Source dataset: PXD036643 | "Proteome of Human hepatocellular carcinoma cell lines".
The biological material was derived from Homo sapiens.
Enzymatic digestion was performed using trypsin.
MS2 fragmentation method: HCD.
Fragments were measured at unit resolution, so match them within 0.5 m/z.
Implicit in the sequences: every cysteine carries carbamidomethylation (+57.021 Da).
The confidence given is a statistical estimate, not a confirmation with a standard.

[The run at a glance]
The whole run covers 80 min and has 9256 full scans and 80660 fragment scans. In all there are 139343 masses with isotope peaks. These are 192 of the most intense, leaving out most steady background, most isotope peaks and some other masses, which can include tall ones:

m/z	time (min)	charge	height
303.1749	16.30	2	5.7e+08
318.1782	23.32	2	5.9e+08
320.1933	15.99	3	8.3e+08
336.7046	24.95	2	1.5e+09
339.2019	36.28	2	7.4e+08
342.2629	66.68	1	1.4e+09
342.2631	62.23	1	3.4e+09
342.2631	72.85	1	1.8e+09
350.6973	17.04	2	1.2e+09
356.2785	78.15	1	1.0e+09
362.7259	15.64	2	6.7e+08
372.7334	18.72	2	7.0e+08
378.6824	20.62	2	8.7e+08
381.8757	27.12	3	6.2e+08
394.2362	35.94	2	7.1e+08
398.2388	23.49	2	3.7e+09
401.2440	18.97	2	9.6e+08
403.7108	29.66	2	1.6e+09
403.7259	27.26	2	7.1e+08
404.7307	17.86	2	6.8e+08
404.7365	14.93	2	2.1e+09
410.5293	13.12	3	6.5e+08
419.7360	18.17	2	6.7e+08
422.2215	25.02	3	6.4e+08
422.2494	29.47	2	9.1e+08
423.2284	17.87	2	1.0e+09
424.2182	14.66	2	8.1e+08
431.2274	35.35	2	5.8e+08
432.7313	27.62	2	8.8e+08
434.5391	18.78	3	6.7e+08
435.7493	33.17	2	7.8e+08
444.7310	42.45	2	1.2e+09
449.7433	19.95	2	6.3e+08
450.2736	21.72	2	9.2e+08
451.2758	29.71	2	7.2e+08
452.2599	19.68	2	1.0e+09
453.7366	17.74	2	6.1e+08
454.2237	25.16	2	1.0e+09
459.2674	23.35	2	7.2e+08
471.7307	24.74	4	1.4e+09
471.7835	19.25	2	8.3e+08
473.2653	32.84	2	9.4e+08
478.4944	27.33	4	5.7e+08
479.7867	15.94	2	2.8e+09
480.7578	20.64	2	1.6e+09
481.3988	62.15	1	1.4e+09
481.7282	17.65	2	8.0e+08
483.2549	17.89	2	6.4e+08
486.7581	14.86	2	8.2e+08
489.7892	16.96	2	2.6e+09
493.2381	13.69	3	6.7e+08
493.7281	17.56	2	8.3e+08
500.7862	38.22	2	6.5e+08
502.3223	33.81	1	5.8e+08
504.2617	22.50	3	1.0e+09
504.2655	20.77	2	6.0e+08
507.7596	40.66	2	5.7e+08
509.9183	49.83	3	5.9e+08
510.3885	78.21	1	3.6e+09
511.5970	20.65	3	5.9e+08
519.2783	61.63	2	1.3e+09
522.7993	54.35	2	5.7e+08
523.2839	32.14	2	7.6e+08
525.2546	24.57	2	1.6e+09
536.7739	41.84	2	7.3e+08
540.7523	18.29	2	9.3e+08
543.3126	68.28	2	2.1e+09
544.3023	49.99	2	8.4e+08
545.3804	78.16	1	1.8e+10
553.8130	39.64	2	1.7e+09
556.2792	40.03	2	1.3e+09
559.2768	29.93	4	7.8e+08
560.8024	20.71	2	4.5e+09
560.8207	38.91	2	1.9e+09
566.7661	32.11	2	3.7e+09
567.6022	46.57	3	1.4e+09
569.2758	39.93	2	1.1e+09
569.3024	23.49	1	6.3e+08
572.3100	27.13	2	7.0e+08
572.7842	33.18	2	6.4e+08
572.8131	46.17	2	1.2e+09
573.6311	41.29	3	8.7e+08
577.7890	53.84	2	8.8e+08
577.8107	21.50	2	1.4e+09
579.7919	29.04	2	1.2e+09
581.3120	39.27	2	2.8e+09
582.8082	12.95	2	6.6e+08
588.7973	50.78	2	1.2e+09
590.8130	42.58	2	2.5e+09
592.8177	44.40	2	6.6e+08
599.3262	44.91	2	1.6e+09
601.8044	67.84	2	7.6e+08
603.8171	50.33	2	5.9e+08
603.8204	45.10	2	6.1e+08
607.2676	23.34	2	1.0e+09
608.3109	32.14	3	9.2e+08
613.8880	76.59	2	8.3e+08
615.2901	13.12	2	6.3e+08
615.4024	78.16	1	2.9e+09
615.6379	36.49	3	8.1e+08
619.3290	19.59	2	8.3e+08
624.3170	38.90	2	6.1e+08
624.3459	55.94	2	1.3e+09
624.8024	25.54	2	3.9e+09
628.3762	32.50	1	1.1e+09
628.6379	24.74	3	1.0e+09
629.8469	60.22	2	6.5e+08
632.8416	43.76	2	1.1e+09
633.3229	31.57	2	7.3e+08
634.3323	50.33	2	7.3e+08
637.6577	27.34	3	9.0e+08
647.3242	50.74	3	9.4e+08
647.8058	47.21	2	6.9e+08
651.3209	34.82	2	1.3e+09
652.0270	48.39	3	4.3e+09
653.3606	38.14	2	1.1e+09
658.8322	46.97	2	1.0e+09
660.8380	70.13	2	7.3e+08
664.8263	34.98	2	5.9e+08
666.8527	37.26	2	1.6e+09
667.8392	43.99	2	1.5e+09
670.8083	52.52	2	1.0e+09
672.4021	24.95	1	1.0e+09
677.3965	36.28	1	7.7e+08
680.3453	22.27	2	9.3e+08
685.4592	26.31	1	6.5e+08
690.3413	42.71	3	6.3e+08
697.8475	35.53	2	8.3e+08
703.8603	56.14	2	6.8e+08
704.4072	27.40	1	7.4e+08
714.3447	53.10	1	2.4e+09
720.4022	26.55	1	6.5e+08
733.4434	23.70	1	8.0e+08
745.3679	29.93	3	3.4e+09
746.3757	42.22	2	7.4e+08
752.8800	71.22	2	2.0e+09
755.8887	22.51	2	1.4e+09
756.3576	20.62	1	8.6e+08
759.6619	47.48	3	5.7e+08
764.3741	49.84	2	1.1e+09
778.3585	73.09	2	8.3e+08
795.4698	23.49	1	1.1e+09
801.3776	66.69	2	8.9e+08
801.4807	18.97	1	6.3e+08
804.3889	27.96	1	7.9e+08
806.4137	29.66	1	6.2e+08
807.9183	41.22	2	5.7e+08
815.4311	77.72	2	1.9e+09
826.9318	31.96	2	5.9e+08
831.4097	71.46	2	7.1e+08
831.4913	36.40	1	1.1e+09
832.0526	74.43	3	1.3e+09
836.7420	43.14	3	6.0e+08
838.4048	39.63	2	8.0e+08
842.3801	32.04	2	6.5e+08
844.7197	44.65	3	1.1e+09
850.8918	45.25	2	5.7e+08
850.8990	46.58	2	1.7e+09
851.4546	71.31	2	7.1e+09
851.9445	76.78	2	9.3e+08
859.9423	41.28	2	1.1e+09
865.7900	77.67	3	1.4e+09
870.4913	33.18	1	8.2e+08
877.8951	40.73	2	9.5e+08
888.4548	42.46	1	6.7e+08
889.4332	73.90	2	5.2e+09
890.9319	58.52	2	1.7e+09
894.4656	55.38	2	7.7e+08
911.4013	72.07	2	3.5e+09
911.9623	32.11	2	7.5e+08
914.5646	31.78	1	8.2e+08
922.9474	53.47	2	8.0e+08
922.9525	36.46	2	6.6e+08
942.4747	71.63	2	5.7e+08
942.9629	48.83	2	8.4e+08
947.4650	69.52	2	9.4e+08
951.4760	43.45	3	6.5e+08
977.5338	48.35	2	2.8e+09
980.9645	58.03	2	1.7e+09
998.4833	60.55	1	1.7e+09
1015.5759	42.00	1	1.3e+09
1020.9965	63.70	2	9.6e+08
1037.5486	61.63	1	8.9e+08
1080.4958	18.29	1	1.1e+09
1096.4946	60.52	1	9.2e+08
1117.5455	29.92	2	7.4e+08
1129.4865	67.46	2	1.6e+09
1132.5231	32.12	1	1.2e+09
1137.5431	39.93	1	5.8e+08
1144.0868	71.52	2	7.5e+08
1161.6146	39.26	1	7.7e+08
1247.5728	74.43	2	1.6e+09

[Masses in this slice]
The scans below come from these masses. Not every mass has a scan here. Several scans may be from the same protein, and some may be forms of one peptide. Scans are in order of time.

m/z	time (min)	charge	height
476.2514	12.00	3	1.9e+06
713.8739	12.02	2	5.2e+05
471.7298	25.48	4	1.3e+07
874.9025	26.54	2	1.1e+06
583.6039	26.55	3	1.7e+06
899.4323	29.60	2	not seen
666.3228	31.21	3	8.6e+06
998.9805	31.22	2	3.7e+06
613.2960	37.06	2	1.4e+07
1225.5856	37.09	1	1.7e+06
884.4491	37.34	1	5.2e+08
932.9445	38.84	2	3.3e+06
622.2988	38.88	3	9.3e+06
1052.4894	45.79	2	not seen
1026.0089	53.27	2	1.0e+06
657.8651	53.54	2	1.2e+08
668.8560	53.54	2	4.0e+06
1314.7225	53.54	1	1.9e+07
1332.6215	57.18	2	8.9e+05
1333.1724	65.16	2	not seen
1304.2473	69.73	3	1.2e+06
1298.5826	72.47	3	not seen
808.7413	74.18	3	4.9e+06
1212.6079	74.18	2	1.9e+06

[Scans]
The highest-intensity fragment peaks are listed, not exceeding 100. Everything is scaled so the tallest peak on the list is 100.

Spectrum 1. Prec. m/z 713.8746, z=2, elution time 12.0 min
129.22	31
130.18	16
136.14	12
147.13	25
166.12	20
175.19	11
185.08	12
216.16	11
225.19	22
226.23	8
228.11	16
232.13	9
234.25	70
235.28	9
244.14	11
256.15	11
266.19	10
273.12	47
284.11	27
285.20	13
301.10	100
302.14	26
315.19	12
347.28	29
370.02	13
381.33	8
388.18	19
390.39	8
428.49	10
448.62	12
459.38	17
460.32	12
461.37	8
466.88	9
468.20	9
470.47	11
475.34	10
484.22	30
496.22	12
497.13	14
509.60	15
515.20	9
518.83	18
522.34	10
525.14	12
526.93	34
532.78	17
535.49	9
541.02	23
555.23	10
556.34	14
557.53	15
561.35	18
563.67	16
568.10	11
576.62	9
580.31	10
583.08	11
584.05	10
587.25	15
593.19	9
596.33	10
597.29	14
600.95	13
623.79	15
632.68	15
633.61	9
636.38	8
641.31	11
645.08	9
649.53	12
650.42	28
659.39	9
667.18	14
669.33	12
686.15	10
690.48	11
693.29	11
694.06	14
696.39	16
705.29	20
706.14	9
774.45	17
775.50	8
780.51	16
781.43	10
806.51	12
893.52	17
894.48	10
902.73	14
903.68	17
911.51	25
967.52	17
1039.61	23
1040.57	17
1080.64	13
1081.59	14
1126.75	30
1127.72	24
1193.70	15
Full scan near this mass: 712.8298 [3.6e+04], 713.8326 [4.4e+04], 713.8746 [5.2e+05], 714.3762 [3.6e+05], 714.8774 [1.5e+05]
Assigned peaks: 129.22 = y1-H2O+, 147.13 = y1+, 216.16 = y2-H2O+, 234.25 = y2+, 273.12 = a2+, 301.10 = b2+, 347.28 = y3+, 388.18 = b3+, 460.32 = y4+, 484.22 = b8++, 525.14 = b4+, 636.38 = b5-NH3+, 659.39 = y6+, 774.45 = y7+, 775.50 = y7+ isotope, 967.52 = b8+, 1039.61 = y9+, 1040.57 = y9+ isotope, 1080.64 = b9+, 1126.75 = y10+, 1127.72 = y10+ isotope, 1193.70 = b10+
Shortlist:
1) YHSHKDQALLSK	99%
Protein: E3 ubiquitin-protein ligase UBR4 (UBR4, Q5T4S7)

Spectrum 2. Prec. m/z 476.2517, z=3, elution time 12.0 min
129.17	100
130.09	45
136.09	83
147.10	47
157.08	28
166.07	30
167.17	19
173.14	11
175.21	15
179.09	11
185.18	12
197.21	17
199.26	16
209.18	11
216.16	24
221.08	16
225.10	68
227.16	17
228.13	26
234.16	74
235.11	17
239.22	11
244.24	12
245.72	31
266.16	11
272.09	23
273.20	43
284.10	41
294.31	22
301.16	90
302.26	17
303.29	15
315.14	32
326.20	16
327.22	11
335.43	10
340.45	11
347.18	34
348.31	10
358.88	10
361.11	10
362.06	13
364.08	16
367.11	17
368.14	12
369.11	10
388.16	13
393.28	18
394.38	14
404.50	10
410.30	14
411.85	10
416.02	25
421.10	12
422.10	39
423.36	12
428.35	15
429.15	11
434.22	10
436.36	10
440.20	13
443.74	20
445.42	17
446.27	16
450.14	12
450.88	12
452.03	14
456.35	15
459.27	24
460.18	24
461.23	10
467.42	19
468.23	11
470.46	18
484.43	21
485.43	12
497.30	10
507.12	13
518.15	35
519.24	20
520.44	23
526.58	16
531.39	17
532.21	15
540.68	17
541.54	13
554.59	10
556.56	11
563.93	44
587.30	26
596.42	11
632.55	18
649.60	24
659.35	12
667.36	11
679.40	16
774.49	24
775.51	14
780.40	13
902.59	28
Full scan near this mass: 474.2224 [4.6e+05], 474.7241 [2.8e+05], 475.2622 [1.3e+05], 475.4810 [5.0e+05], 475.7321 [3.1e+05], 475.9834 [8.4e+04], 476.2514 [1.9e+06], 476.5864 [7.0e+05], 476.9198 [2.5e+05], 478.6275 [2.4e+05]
The same neutral mass as scan 1, at another charge and at about the same time. The peaks in common include that scan's b2+, b3+, b8++, y1+, y2+, y3+, y6+ and y7+.
Assigned peaks: 129.17 = y1-H2O+, 136.09 = imm Y, 147.10 = y1+, 216.16 = y2-H2O+, 234.16 = y2+, 273.20 = a2+, 301.16 = b2+, 347.18 = y3+, 388.16 = b3+, 422.10 = y11+++, 452.03 = y8++, 484.43 = b8++, 520.44 = y9++, 531.39 = y5+, 563.93 = y10++, 659.35 = y6+, 774.49 = y7+, 775.51 = y7+ isotope, 902.59 = y8+
Shortlist:
1) YHSHKDQALLSK	99%
Protein: E3 ubiquitin-protein ligase UBR4 (UBR4, Q5T4S7)

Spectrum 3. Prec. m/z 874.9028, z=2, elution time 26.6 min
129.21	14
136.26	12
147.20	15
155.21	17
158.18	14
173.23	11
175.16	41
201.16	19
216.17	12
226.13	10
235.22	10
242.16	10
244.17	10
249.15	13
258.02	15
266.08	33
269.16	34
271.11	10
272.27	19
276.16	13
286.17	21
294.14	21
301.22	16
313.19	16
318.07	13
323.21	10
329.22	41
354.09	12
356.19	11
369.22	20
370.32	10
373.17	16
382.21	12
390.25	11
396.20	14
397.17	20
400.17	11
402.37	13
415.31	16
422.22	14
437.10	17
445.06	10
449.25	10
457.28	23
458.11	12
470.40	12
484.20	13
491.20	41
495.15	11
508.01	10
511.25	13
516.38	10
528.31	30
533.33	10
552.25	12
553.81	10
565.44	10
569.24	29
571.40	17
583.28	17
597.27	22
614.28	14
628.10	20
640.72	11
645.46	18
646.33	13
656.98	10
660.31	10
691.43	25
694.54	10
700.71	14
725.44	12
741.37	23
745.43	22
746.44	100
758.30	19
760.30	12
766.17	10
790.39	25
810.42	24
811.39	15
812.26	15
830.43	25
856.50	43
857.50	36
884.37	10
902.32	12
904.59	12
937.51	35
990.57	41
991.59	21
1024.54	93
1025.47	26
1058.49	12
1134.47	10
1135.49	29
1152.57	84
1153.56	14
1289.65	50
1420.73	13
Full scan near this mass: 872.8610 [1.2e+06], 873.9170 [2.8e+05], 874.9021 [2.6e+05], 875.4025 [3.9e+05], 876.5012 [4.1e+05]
Assigned peaks: 175.16 = y1+, 201.16 = b2+, 286.17 = y2-NH3+, 301.22 = a3+, 329.22 = b3+, 373.17 = y3-NH3+, 390.25 = y3+, 491.20 = y4+, 569.24 = a5+, 597.27 = b5+, 645.46 = y11++, 691.43 = y6+, 725.44 = b6+, 790.39 = y7+, 937.51 = y8+, 1024.54 = y9+, 1025.47 = y9+ isotope, 1058.49 = b9+, 1152.57 = y10+, 1153.56 = y10+ isotope, 1289.65 = y11+, 1420.73 = y12+
Shortlist:
1) AEQMHQSFVAETSQR	99%
Protein: Centromere protein F (CENPF, P49454)

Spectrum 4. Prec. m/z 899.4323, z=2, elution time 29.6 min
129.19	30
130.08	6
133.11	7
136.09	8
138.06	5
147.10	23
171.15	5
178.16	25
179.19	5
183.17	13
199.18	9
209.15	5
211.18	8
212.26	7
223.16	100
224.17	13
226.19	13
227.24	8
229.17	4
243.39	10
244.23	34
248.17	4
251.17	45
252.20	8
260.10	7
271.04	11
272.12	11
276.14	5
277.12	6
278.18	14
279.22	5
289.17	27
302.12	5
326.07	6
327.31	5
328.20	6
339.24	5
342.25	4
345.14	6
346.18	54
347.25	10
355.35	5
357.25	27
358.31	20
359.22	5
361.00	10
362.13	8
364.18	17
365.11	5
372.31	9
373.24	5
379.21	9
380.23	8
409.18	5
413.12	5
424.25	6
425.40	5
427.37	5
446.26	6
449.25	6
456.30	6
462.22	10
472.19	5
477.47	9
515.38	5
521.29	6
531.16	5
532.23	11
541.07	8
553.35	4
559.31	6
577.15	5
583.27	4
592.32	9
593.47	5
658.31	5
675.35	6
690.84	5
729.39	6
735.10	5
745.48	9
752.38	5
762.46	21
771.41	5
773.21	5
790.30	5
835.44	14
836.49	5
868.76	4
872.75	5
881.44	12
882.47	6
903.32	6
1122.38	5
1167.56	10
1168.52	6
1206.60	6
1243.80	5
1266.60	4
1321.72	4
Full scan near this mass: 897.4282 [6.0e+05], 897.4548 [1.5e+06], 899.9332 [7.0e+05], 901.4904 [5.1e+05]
Assigned peaks: 129.19 = y1-H2O+, 147.10 = y1+, 223.16 = a2+, 226.19 = y2-H2O+, 244.23 = y2+, 251.17 = b2+, 346.18 = b3-H2O+, 364.18 = b3+, 365.11 = b3+ isotope, 372.31 = y3+, 449.25 = a4+, 477.47 = b4+, 532.23 = y4+, 592.32 = b5+, 745.48 = y6+, 752.38 = b6+, 1167.56 = b10+, 1168.52 = b10+ isotope, 1206.60 = y10+, 1266.60 = b11+
Shortlist:
1) HILLDCGEDNVCKPK	99%
Protein: Integrin alpha-V (ITGAV, P06756)

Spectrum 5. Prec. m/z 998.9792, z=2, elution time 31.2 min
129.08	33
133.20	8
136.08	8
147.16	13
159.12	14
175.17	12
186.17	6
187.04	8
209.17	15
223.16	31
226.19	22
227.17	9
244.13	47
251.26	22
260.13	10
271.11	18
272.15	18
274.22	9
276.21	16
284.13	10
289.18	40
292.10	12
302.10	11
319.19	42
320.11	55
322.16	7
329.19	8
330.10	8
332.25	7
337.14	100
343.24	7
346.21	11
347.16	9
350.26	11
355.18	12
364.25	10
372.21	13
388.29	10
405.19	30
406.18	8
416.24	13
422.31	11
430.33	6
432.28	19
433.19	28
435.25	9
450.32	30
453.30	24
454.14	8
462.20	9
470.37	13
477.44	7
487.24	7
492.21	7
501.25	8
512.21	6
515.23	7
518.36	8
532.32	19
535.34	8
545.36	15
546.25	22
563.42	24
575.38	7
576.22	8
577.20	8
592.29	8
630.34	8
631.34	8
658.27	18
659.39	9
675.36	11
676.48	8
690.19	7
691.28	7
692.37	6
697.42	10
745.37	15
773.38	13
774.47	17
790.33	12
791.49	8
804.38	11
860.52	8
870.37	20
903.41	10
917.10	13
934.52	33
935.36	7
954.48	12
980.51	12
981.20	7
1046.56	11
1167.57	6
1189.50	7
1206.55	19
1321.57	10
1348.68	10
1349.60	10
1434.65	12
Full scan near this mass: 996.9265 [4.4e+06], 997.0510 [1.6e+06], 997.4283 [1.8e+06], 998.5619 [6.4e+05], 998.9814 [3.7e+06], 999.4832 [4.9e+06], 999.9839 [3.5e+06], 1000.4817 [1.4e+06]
Compared with scan 4, this peptide measures about 199.09 Da heavier. Shared peaks include scan 4's y1+, y2+, y3+, y4+, y6+ and y10+. Moved by the same mass: scan 4's b2+ to 450.32 (b4+ here), b3+ to 563.42 (b5+ here), b4+ to 676.48 (b6+ here), b5+ to 791.49 (b7+ here).
Assigned peaks: 129.08 = y1-H2O+, 147.16 = y1+, 226.19 = y2-H2O+, 244.13 = y2+, 319.19 = b3-H2O+, 320.11 = b3-NH3+, 337.14 = b3+, 372.21 = y3+, 422.31 = a4+, 432.28 = b4-H2O+, 433.19 = b4-NH3+, 450.32 = b4+, 532.32 = y4+, 535.34 = a5+, 545.36 = b5-H2O+, 546.25 = b5-NH3+, 563.42 = b5+, 631.34 = y5+, 676.48 = b6+, 745.37 = y6+, 773.38 = b7-H2O+, 774.47 = b7-NH3+, 791.49 = b7+, 860.52 = y7+, 934.52 = b8-NH3+, 935.36 = b8-NH3+ isotope, 980.51 = a9+, 1046.56 = y9+, 1189.50 = y10-NH3+, 1206.55 = y10+, 1321.57 = y11+, 1348.68 = b12-H2O+, 1349.60 = b12-NH3+, 1434.65 = y12+
Shortlist:
1) QAHILLDCGEDNVCKPK	99%
Protein: Integrin alpha-V (ITGAV, P06756)

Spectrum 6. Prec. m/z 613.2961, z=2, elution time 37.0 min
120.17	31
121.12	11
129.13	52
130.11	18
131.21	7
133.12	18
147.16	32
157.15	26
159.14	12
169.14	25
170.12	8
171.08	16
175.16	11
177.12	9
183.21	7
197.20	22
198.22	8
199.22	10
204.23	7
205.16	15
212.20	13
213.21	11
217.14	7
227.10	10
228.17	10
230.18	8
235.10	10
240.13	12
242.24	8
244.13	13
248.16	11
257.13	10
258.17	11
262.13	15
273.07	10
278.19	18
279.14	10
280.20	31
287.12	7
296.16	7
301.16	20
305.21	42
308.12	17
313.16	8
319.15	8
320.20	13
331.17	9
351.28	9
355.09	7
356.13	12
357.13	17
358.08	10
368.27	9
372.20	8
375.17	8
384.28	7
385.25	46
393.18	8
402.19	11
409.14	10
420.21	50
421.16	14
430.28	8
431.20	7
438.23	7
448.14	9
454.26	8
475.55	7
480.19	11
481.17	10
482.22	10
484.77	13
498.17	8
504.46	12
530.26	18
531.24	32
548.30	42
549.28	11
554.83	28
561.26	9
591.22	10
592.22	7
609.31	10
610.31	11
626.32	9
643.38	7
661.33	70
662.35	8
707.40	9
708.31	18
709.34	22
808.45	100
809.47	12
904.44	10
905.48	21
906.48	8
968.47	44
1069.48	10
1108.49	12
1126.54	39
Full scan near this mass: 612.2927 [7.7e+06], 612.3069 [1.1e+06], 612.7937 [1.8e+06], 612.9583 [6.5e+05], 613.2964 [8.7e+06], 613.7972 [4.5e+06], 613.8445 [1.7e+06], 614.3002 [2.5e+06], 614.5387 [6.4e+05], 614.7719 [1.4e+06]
Assigned peaks: 120.17 = imm F, 129.13 = a2+, 147.16 = y1+, 157.15 = b2+, 240.13 = b3-H2O+, 248.16 = y2+, 258.17 = b3+, 287.12 = y3-H2O+, 305.21 = y3+, 331.17 = y6++, 402.19 = y4-H2O+, 420.21 = y4+, 421.16 = y4+ isotope, 484.77 = y8++, 530.26 = y5-H2O+, 531.24 = y5-NH3+, 548.30 = y5+, 549.28 = y5+ isotope, 643.38 = y6-H2O+, 661.33 = y6+, 662.35 = y6+ isotope, 808.45 = y7+, 809.47 = y7+ isotope, 904.44 = b8-NH3+, 968.47 = y8+, 1069.48 = y9+, 1108.49 = y10-H2O+, 1126.54 = y10+
Shortlist:
1) VGTCFLQDGTK	99%
Protein: Integrin alpha-V (ITGAV, P06756)

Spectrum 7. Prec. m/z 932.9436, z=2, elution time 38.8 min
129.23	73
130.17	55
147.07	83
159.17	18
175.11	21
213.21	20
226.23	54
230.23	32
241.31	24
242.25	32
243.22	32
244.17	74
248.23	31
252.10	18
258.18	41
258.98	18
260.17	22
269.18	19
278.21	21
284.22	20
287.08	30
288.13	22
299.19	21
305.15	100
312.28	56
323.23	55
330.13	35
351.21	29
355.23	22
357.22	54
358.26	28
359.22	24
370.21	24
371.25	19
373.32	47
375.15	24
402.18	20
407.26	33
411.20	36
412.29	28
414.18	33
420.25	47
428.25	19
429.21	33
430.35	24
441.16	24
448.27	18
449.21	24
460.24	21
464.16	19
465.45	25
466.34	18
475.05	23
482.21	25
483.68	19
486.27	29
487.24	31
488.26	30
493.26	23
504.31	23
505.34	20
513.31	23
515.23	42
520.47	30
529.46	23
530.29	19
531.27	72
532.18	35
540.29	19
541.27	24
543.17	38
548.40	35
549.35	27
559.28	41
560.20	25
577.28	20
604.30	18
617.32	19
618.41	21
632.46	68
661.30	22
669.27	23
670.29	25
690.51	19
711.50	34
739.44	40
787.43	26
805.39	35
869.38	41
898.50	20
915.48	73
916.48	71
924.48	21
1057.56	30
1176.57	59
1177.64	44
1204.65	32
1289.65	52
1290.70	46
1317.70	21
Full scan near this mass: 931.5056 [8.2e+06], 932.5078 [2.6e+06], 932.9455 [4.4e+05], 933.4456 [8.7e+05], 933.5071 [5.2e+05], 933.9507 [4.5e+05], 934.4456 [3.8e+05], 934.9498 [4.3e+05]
Against scan 6, this peptide measures about 639.29 Da heavier. Recurring here: that scan's y1+, y2+, y3+, y4+, y5+ and y6+.
Assigned peaks: 147.07 = y1+, 230.23 = a2+, 248.23 = y2+, 258.18 = b2+, 287.08 = y3-H2O+, 305.15 = y3+, 402.18 = y4-H2O+, 414.18 = b3+, 420.25 = y4+, 543.17 = b4+, 548.40 = y5+, 661.30 = y6+, 739.44 = b6+, 1057.56 = b9+, 1204.65 = b10+, 1317.70 = b11+
Shortlist:
1) QEREPVGTCFLQDGTK	99%
Protein: Integrin alpha-V (ITGAV, P06756)

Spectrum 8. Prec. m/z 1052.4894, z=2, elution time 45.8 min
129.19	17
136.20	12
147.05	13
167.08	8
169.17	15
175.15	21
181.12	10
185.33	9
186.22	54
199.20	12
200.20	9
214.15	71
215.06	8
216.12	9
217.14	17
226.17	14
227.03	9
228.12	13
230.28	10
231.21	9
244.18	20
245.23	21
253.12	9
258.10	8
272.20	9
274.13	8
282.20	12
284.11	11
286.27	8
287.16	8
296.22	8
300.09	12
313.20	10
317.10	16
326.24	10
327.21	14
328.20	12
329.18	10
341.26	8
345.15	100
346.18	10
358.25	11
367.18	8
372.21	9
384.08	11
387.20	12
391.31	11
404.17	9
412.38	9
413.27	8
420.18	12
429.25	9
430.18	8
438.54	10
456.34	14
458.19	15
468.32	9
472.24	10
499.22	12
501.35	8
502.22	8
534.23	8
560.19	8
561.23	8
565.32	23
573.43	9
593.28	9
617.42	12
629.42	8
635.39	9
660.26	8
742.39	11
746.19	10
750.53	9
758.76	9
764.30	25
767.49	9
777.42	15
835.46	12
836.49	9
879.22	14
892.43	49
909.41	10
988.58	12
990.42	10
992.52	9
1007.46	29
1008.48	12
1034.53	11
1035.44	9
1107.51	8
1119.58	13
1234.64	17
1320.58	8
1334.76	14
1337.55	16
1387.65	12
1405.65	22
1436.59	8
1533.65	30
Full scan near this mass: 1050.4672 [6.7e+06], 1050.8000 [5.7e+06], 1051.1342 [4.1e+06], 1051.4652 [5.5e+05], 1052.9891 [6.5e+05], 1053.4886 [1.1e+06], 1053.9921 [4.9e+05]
Assigned peaks: none
Shortlist: none found

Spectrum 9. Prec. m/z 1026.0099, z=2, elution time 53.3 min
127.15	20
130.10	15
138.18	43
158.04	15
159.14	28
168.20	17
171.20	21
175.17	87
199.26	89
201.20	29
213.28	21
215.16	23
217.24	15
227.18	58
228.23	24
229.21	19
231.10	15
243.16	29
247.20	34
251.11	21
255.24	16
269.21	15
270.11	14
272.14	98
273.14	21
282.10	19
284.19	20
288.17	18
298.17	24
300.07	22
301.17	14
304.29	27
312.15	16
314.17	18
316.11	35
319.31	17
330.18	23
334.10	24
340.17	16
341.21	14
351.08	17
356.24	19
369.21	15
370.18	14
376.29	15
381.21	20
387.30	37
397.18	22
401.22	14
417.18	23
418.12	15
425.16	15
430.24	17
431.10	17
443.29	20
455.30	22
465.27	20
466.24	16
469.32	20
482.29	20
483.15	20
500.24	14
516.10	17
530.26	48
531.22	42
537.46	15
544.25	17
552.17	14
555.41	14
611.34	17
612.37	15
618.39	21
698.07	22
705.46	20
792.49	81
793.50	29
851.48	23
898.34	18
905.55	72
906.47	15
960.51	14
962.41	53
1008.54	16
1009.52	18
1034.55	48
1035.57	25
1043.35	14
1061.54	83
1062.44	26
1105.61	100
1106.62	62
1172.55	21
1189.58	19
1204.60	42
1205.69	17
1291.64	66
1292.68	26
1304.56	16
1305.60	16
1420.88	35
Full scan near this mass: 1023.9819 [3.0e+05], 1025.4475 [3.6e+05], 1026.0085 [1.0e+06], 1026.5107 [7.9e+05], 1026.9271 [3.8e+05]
Assigned peaks: 175.17 = y1+, 199.26 = a2+, 227.18 = b2+, 304.29 = y2+, 356.24 = b3+, 417.18 = y3+, 425.16 = b4-H2O+, 443.29 = b4+, 530.26 = b5+, 618.39 = y5+, 705.46 = y6+, 792.49 = y7+, 793.50 = y7+ isotope, 905.55 = y8+, 906.47 = y8+ isotope, 1034.55 = y9+, 1035.57 = y9+ isotope, 1105.61 = y10+, 1106.62 = y10+ isotope, 1204.60 = y11+, 1205.69 = y11+ isotope, 1291.64 = y12+, 1292.68 = y12+ isotope, 1420.88 = y13+
Shortlist:
1) LLESSTESVAEISSNSLER	99%
Protein: E3 ubiquitin-protein ligase UBR4 (UBR4, Q5T4S7)

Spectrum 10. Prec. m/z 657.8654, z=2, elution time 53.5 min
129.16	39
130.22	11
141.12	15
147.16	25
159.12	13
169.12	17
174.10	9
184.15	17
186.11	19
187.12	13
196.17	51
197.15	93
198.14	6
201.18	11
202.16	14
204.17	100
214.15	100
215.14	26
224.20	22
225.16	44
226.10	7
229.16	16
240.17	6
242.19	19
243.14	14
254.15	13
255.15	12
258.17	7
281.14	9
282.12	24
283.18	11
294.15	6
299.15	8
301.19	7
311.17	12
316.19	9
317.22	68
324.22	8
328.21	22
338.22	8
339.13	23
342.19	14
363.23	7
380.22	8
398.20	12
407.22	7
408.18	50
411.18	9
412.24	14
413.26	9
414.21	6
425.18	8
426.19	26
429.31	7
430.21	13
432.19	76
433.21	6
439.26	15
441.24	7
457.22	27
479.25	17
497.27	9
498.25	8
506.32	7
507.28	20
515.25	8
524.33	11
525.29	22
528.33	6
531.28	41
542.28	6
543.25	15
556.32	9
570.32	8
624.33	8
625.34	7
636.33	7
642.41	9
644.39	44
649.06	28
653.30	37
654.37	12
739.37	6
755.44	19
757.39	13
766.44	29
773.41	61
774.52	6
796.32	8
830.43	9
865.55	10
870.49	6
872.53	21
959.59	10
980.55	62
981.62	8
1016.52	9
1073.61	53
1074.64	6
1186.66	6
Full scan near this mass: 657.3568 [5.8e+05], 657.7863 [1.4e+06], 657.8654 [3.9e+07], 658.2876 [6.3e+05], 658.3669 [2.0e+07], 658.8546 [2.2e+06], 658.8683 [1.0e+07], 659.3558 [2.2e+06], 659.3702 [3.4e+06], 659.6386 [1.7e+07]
Assigned peaks: 129.16 = y1-H2O+, 147.16 = y1+, 186.11 = y2-H2O+, 204.17 = y2+, 214.15 = a2+, 224.20 = b2-H2O+, 225.16 = b2-NH3+, 242.19 = b2+, 281.14 = b3-H2O+, 282.12 = b3-NH3+, 299.15 = b3+, 317.22 = y3+, 328.21 = a4+, 338.22 = b4-H2O+, 339.13 = b4-NH3+, 425.18 = b5-H2O+, 426.19 = b5-NH3+, 432.19 = y4+, 433.21 = y4+ isotope, 524.33 = b6-H2O+, 525.29 = b6-NH3+, 528.33 = y11-H2O++, 531.28 = y5+, 542.28 = b6+, 644.39 = y6+, 649.06 = prec-H2O++, 653.30 = b7-H2O+, 654.37 = b7-H2O+ isotope, 755.44 = y7-H2O+, 766.44 = b8-H2O+, 773.41 = y7+, 774.52 = y7+ isotope, 865.55 = b9-H2O+, 872.53 = y8+, 959.59 = y9+, 980.55 = b10-H2O+, 981.62 = b10-H2O+ isotope, 1016.52 = y10+, 1073.61 = y11+, 1074.64 = y11+ isotope, 1186.66 = y12+
Shortlist:
1) QLGGSVELVDIGK	99%
Protein: Cytosolic non-specific dipeptidase (CNDP2, Q96KP4)

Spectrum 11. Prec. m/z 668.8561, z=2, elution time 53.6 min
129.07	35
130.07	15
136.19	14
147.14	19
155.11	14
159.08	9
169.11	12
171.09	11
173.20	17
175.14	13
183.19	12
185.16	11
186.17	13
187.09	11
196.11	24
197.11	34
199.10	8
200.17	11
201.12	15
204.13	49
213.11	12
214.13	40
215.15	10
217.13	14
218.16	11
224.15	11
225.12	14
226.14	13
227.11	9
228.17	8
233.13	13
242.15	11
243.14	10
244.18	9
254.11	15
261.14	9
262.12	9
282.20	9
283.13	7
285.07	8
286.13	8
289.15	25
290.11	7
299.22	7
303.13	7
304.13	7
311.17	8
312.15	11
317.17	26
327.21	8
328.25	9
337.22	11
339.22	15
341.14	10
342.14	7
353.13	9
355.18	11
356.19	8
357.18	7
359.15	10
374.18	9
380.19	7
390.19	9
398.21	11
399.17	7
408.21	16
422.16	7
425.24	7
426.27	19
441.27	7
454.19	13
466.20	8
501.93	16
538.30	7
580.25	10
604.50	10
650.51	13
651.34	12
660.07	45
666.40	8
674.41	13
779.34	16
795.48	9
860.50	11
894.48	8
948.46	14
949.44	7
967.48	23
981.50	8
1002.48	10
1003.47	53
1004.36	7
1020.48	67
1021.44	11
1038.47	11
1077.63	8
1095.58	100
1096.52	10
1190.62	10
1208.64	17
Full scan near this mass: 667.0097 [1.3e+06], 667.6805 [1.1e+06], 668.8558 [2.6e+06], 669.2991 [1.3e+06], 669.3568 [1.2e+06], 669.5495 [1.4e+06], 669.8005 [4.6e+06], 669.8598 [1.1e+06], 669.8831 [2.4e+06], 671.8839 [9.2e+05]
Assigned peaks: none
Shortlist: none found

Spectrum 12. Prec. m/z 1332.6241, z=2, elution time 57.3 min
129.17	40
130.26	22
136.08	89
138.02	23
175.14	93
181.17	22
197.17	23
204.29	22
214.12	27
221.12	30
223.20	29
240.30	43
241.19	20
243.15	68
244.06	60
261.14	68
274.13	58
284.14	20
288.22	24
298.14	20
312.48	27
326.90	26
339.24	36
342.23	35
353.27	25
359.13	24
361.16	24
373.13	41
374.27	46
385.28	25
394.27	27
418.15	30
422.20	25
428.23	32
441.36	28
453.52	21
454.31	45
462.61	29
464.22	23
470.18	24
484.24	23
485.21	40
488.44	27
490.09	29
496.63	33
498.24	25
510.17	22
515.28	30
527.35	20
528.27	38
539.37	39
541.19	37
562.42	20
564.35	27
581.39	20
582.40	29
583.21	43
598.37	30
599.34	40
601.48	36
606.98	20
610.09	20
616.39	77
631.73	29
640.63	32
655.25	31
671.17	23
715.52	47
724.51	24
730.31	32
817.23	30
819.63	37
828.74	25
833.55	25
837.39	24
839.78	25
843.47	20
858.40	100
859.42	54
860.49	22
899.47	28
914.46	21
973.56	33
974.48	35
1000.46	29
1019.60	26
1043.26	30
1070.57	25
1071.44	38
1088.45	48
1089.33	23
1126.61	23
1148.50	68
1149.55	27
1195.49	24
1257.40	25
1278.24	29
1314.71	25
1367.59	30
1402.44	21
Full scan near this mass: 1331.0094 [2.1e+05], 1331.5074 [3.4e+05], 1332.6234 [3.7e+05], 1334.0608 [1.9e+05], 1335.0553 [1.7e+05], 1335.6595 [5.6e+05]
Assigned peaks: 129.17 = y1-H2O+, 243.15 = y2-H2O+, 261.14 = y2+, 373.13 = b3+, 374.27 = y3+, 484.24 = y4-H2O+, 541.19 = b5-H2O+, 598.37 = y5-H2O+, 616.39 = y5+, 715.52 = y6+, 730.31 = b7-NH3+, 899.47 = y8+, 1000.46 = y9+, 1019.60 = b10+, 1148.50 = b11+, 1149.55 = b11+ isotope
Shortlist:
1) EKDGETSGSQEDQLCTALVNQLNK	90%
Protein: E3 ubiquitin-protein ligase UBR4 (UBR4, Q5T4S7)

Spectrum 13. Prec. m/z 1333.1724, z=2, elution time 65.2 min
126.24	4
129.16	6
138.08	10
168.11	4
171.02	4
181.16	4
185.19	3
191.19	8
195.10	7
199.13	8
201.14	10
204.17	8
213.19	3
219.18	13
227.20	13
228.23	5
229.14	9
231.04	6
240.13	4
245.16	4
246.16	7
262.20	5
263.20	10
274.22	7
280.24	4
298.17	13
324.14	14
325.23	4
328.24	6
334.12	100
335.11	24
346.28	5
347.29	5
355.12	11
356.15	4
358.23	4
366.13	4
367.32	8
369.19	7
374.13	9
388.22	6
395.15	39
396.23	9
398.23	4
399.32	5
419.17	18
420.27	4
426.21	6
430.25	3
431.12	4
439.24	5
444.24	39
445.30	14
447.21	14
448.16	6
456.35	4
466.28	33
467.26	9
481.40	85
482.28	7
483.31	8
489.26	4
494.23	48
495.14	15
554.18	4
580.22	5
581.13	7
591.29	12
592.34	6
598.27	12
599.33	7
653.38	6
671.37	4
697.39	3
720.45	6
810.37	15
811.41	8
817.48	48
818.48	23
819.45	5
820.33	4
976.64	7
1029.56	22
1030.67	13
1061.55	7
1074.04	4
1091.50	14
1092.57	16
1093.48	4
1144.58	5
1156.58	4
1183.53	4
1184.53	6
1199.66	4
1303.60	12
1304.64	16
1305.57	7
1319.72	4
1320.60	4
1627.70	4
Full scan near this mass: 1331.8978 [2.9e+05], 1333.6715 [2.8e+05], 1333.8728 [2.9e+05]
Assigned peaks: 129.16 = y1-H2O+, 191.19 = a2+, 201.14 = b2-H2O+, 219.18 = b2+, 229.14 = y2-NH3+, 246.16 = y2+, 334.12 = b3+, 347.29 = y3+, 419.17 = a4+, 426.21 = y4-H2O+, 444.24 = y4+, 445.30 = y4+ isotope, 447.21 = b4+, 591.29 = y5+, 592.34 = y5+ isotope, 720.45 = y6+, 817.48 = y7+, 818.48 = y7+ isotope, 1029.56 = y9+, 1030.67 = y9+ isotope, 1144.58 = y10+
Shortlist:
1) AFDLVPPEAVPEQKDPDPEFPTVK	90%
Protein: Phosphopentomutase (PGM2, Q96G03)

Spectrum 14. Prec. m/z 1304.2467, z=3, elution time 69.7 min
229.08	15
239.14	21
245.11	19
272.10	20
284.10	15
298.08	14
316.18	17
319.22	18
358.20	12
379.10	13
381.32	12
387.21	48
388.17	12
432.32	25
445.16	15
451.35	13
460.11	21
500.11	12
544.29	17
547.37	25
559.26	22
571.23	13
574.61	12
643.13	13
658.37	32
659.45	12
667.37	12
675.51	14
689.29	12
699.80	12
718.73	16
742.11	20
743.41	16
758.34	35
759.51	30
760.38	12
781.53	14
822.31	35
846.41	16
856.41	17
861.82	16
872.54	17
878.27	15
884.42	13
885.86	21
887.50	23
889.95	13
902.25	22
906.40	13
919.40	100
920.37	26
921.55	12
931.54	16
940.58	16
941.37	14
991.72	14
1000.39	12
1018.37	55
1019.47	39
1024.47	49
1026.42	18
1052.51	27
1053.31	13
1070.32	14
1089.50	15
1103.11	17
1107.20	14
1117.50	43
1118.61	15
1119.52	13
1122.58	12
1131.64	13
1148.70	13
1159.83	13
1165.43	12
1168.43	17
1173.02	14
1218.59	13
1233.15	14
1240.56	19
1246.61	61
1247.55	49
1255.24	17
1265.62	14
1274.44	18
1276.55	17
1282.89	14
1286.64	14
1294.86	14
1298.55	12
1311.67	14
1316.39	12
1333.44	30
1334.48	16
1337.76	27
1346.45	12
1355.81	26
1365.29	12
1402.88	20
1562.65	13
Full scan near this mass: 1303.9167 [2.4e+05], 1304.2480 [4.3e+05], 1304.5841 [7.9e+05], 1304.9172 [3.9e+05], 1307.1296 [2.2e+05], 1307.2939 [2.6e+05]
Assigned peaks: 245.11 = y2-NH3+, 272.10 = b2+, 319.22 = y3+, 387.21 = b3+, 388.17 = b3+ isotope, 432.32 = y4+, 547.37 = y5+, 559.26 = b10++, 571.23 = b5-NH3+, 658.37 = y6-NH3+ or b12-H2O++, 667.37 = b12++, 675.51 = y6+, 689.29 = a6+, 781.53 = b14++, 822.31 = y7+ or y21+++, 919.40 = b8+, 920.37 = b8+ isotope, 1000.39 = b9-H2O+, 1018.37 = b9+, 1019.47 = b9+ isotope, 1052.51 = b18++, 1089.50 = a10+, 1103.11 = b19++, 1117.50 = b10+, 1118.61 = b10+ isotope, 1131.64 = b20++, 1218.59 = a11+, 1246.61 = b11+, 1247.55 = b11+ isotope, 1311.67 = y11-H2O+, 1402.88 = b25-H2O++
Shortlist:
1) RDDSNESDVVESLDEIYHTGTFAQIHEM[Oxidation]QDLGDK via the M+1 peak	95%
Protein: Lon protease homolog, mitochondrial (LONP1, P36776)

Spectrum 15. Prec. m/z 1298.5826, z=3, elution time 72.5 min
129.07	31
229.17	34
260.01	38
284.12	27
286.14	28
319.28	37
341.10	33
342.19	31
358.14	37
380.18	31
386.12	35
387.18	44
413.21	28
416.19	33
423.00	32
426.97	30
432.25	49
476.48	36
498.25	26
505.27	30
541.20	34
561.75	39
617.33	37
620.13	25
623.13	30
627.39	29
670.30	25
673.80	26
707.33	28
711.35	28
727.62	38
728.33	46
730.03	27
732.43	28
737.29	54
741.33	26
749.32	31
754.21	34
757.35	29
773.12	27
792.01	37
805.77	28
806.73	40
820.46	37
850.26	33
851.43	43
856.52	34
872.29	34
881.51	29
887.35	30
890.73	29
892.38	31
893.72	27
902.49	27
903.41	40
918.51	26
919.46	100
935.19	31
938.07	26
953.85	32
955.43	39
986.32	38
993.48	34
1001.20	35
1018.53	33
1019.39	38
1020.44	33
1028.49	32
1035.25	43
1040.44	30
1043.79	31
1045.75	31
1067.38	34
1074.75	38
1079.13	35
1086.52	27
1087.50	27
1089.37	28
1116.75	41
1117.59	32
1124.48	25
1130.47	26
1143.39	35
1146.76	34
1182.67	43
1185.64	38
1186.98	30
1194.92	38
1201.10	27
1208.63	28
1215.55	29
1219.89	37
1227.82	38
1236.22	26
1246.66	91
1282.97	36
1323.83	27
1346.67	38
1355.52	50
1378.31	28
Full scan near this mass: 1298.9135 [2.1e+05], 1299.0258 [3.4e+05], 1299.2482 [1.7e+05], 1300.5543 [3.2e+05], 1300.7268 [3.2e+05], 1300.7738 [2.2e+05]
Assigned peaks: 129.07 = a1+ or y1-H2O+, 319.28 = y3+, 387.18 = b3+, 432.25 = y4+, 902.49 = b16++ or b8-NH3+, 918.51 = y8-NH3+, 919.46 = b8+, 1018.53 = b9+, 1185.64 = y10+, 1208.63 = y32+++, 1355.52 = b24++
Shortlist:
1) RDDSNESDVVESLDEIYHTGTFAQIHEMQDLGDK	90%
Protein: Lon protease homolog, mitochondrial (LONP1, P36776)

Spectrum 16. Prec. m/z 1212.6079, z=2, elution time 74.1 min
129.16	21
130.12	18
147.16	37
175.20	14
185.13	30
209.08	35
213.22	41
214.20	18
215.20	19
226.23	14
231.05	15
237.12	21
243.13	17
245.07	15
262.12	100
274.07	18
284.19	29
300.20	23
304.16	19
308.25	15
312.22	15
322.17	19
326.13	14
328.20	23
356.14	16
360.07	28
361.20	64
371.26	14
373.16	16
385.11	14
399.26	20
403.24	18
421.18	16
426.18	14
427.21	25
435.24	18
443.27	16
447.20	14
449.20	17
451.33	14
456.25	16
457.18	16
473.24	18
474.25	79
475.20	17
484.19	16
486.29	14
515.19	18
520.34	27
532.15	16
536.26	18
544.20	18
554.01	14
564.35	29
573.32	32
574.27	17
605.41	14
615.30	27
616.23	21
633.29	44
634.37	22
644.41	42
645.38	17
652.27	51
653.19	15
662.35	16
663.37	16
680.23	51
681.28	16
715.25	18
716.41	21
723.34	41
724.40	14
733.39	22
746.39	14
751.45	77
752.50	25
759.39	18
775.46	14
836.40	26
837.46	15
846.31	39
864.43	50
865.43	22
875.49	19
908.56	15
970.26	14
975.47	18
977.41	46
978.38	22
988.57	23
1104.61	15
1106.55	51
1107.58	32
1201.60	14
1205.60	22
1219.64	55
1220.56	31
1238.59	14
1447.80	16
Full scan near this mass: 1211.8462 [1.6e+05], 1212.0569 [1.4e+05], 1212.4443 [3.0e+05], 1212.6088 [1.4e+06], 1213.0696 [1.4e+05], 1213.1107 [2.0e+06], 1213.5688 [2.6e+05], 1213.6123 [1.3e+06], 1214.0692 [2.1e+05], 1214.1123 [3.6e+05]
Assigned peaks: 129.16 = y1-H2O+, 147.16 = y1+, 245.07 = y2-NH3+, 262.12 = y2+, 361.20 = y3+, 426.18 = b5-H2O+, 456.25 = y4-H2O+, 474.25 = y4+, 475.20 = y4+ isotope, 515.19 = a6+, 573.32 = y5+, 644.41 = y6+, 645.38 = y6+ isotope, 652.27 = a7+, 662.35 = b7-H2O+, 680.23 = b7+, 681.28 = b7+ isotope, 723.34 = a8+, 733.39 = b8-H2O+, 751.45 = b8+, 752.50 = b8+ isotope, 759.39 = y7+, 836.40 = a9+, 846.31 = y8+ or b9-H2O+, 864.43 = b9+, 865.43 = b9+ isotope, 975.47 = y9+, 977.41 = b10+, 978.38 = b10+ isotope, 1104.61 = y10+, 1106.55 = b11+, 1107.58 = b11+ isotope, 1201.60 = b12-H2O+, 1205.60 = y11+, 1219.64 = b12+, 1220.56 = b12+ isotope, 1447.80 = y13+
Shortlist:
1) GSSPDVHALLEITEESDAVLVDK	99%
Protein: Caveolae-associated protein 1 (CAVIN1, Q6NZI2)

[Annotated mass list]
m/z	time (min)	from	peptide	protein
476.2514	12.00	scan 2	YHSHKDQALLSK	UBR4
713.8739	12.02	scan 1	YHSHKDQALLSK	UBR4
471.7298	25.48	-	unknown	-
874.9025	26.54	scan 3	AEQMHQSFVAETSQR	CENPF
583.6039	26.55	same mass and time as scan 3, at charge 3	AEQMHQSFVAETSQR	CENPF
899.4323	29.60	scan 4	HILLDCGEDNVCKPK	ITGAV
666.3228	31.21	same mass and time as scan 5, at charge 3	QAHILLDCGEDNVCKPK	ITGAV
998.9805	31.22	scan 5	QAHILLDCGEDNVCKPK	ITGAV
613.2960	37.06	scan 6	VGTCFLQDGTK	ITGAV
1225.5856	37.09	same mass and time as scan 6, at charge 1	VGTCFLQDGTK	ITGAV
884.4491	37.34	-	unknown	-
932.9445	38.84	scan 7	QEREPVGTCFLQDGTK	ITGAV
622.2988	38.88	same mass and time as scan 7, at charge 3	QEREPVGTCFLQDGTK	ITGAV
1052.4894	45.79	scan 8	unknown	-
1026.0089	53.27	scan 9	LLESSTESVAEISSNSLER	UBR4
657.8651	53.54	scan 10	QLGGSVELVDIGK	CNDP2
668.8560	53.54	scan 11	unknown	-
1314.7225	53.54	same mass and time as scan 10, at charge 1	QLGGSVELVDIGK	CNDP2
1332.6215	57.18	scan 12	EKDGETSGSQEDQLCTALVNQLNK	UBR4
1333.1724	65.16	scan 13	AFDLVPPEAVPEQKDPDPEFPTVK	PGM2
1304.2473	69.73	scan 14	RDDSNESDVVESLDEIYHTGTFAQIHEM[Oxidation]QDLGDK via the M+1 peak	LONP1
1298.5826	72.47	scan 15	RDDSNESDVVESLDEIYHTGTFAQIHEMQDLGDK	LONP1
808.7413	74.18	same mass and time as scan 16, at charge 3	GSSPDVHALLEITEESDAVLVDK	CAVIN1
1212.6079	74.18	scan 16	GSSPDVHALLEITEESDAVLVDK	CAVIN1

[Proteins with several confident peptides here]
- Scans 1, 2, 9 and 12: 3 peptides of E3 ubiquitin-protein ligase UBR4 (UBR4, Q5T4S7). These scans cover residues 1318-1336, 2539-2550 and 3378-3401 of its 5183 residues.
- Scans 4, 5, 6 and 7: 4 peptides of Integrin alpha-V (ITGAV, P06756). These scans cover residues 150-165 and 619-635 of its 1048 residues.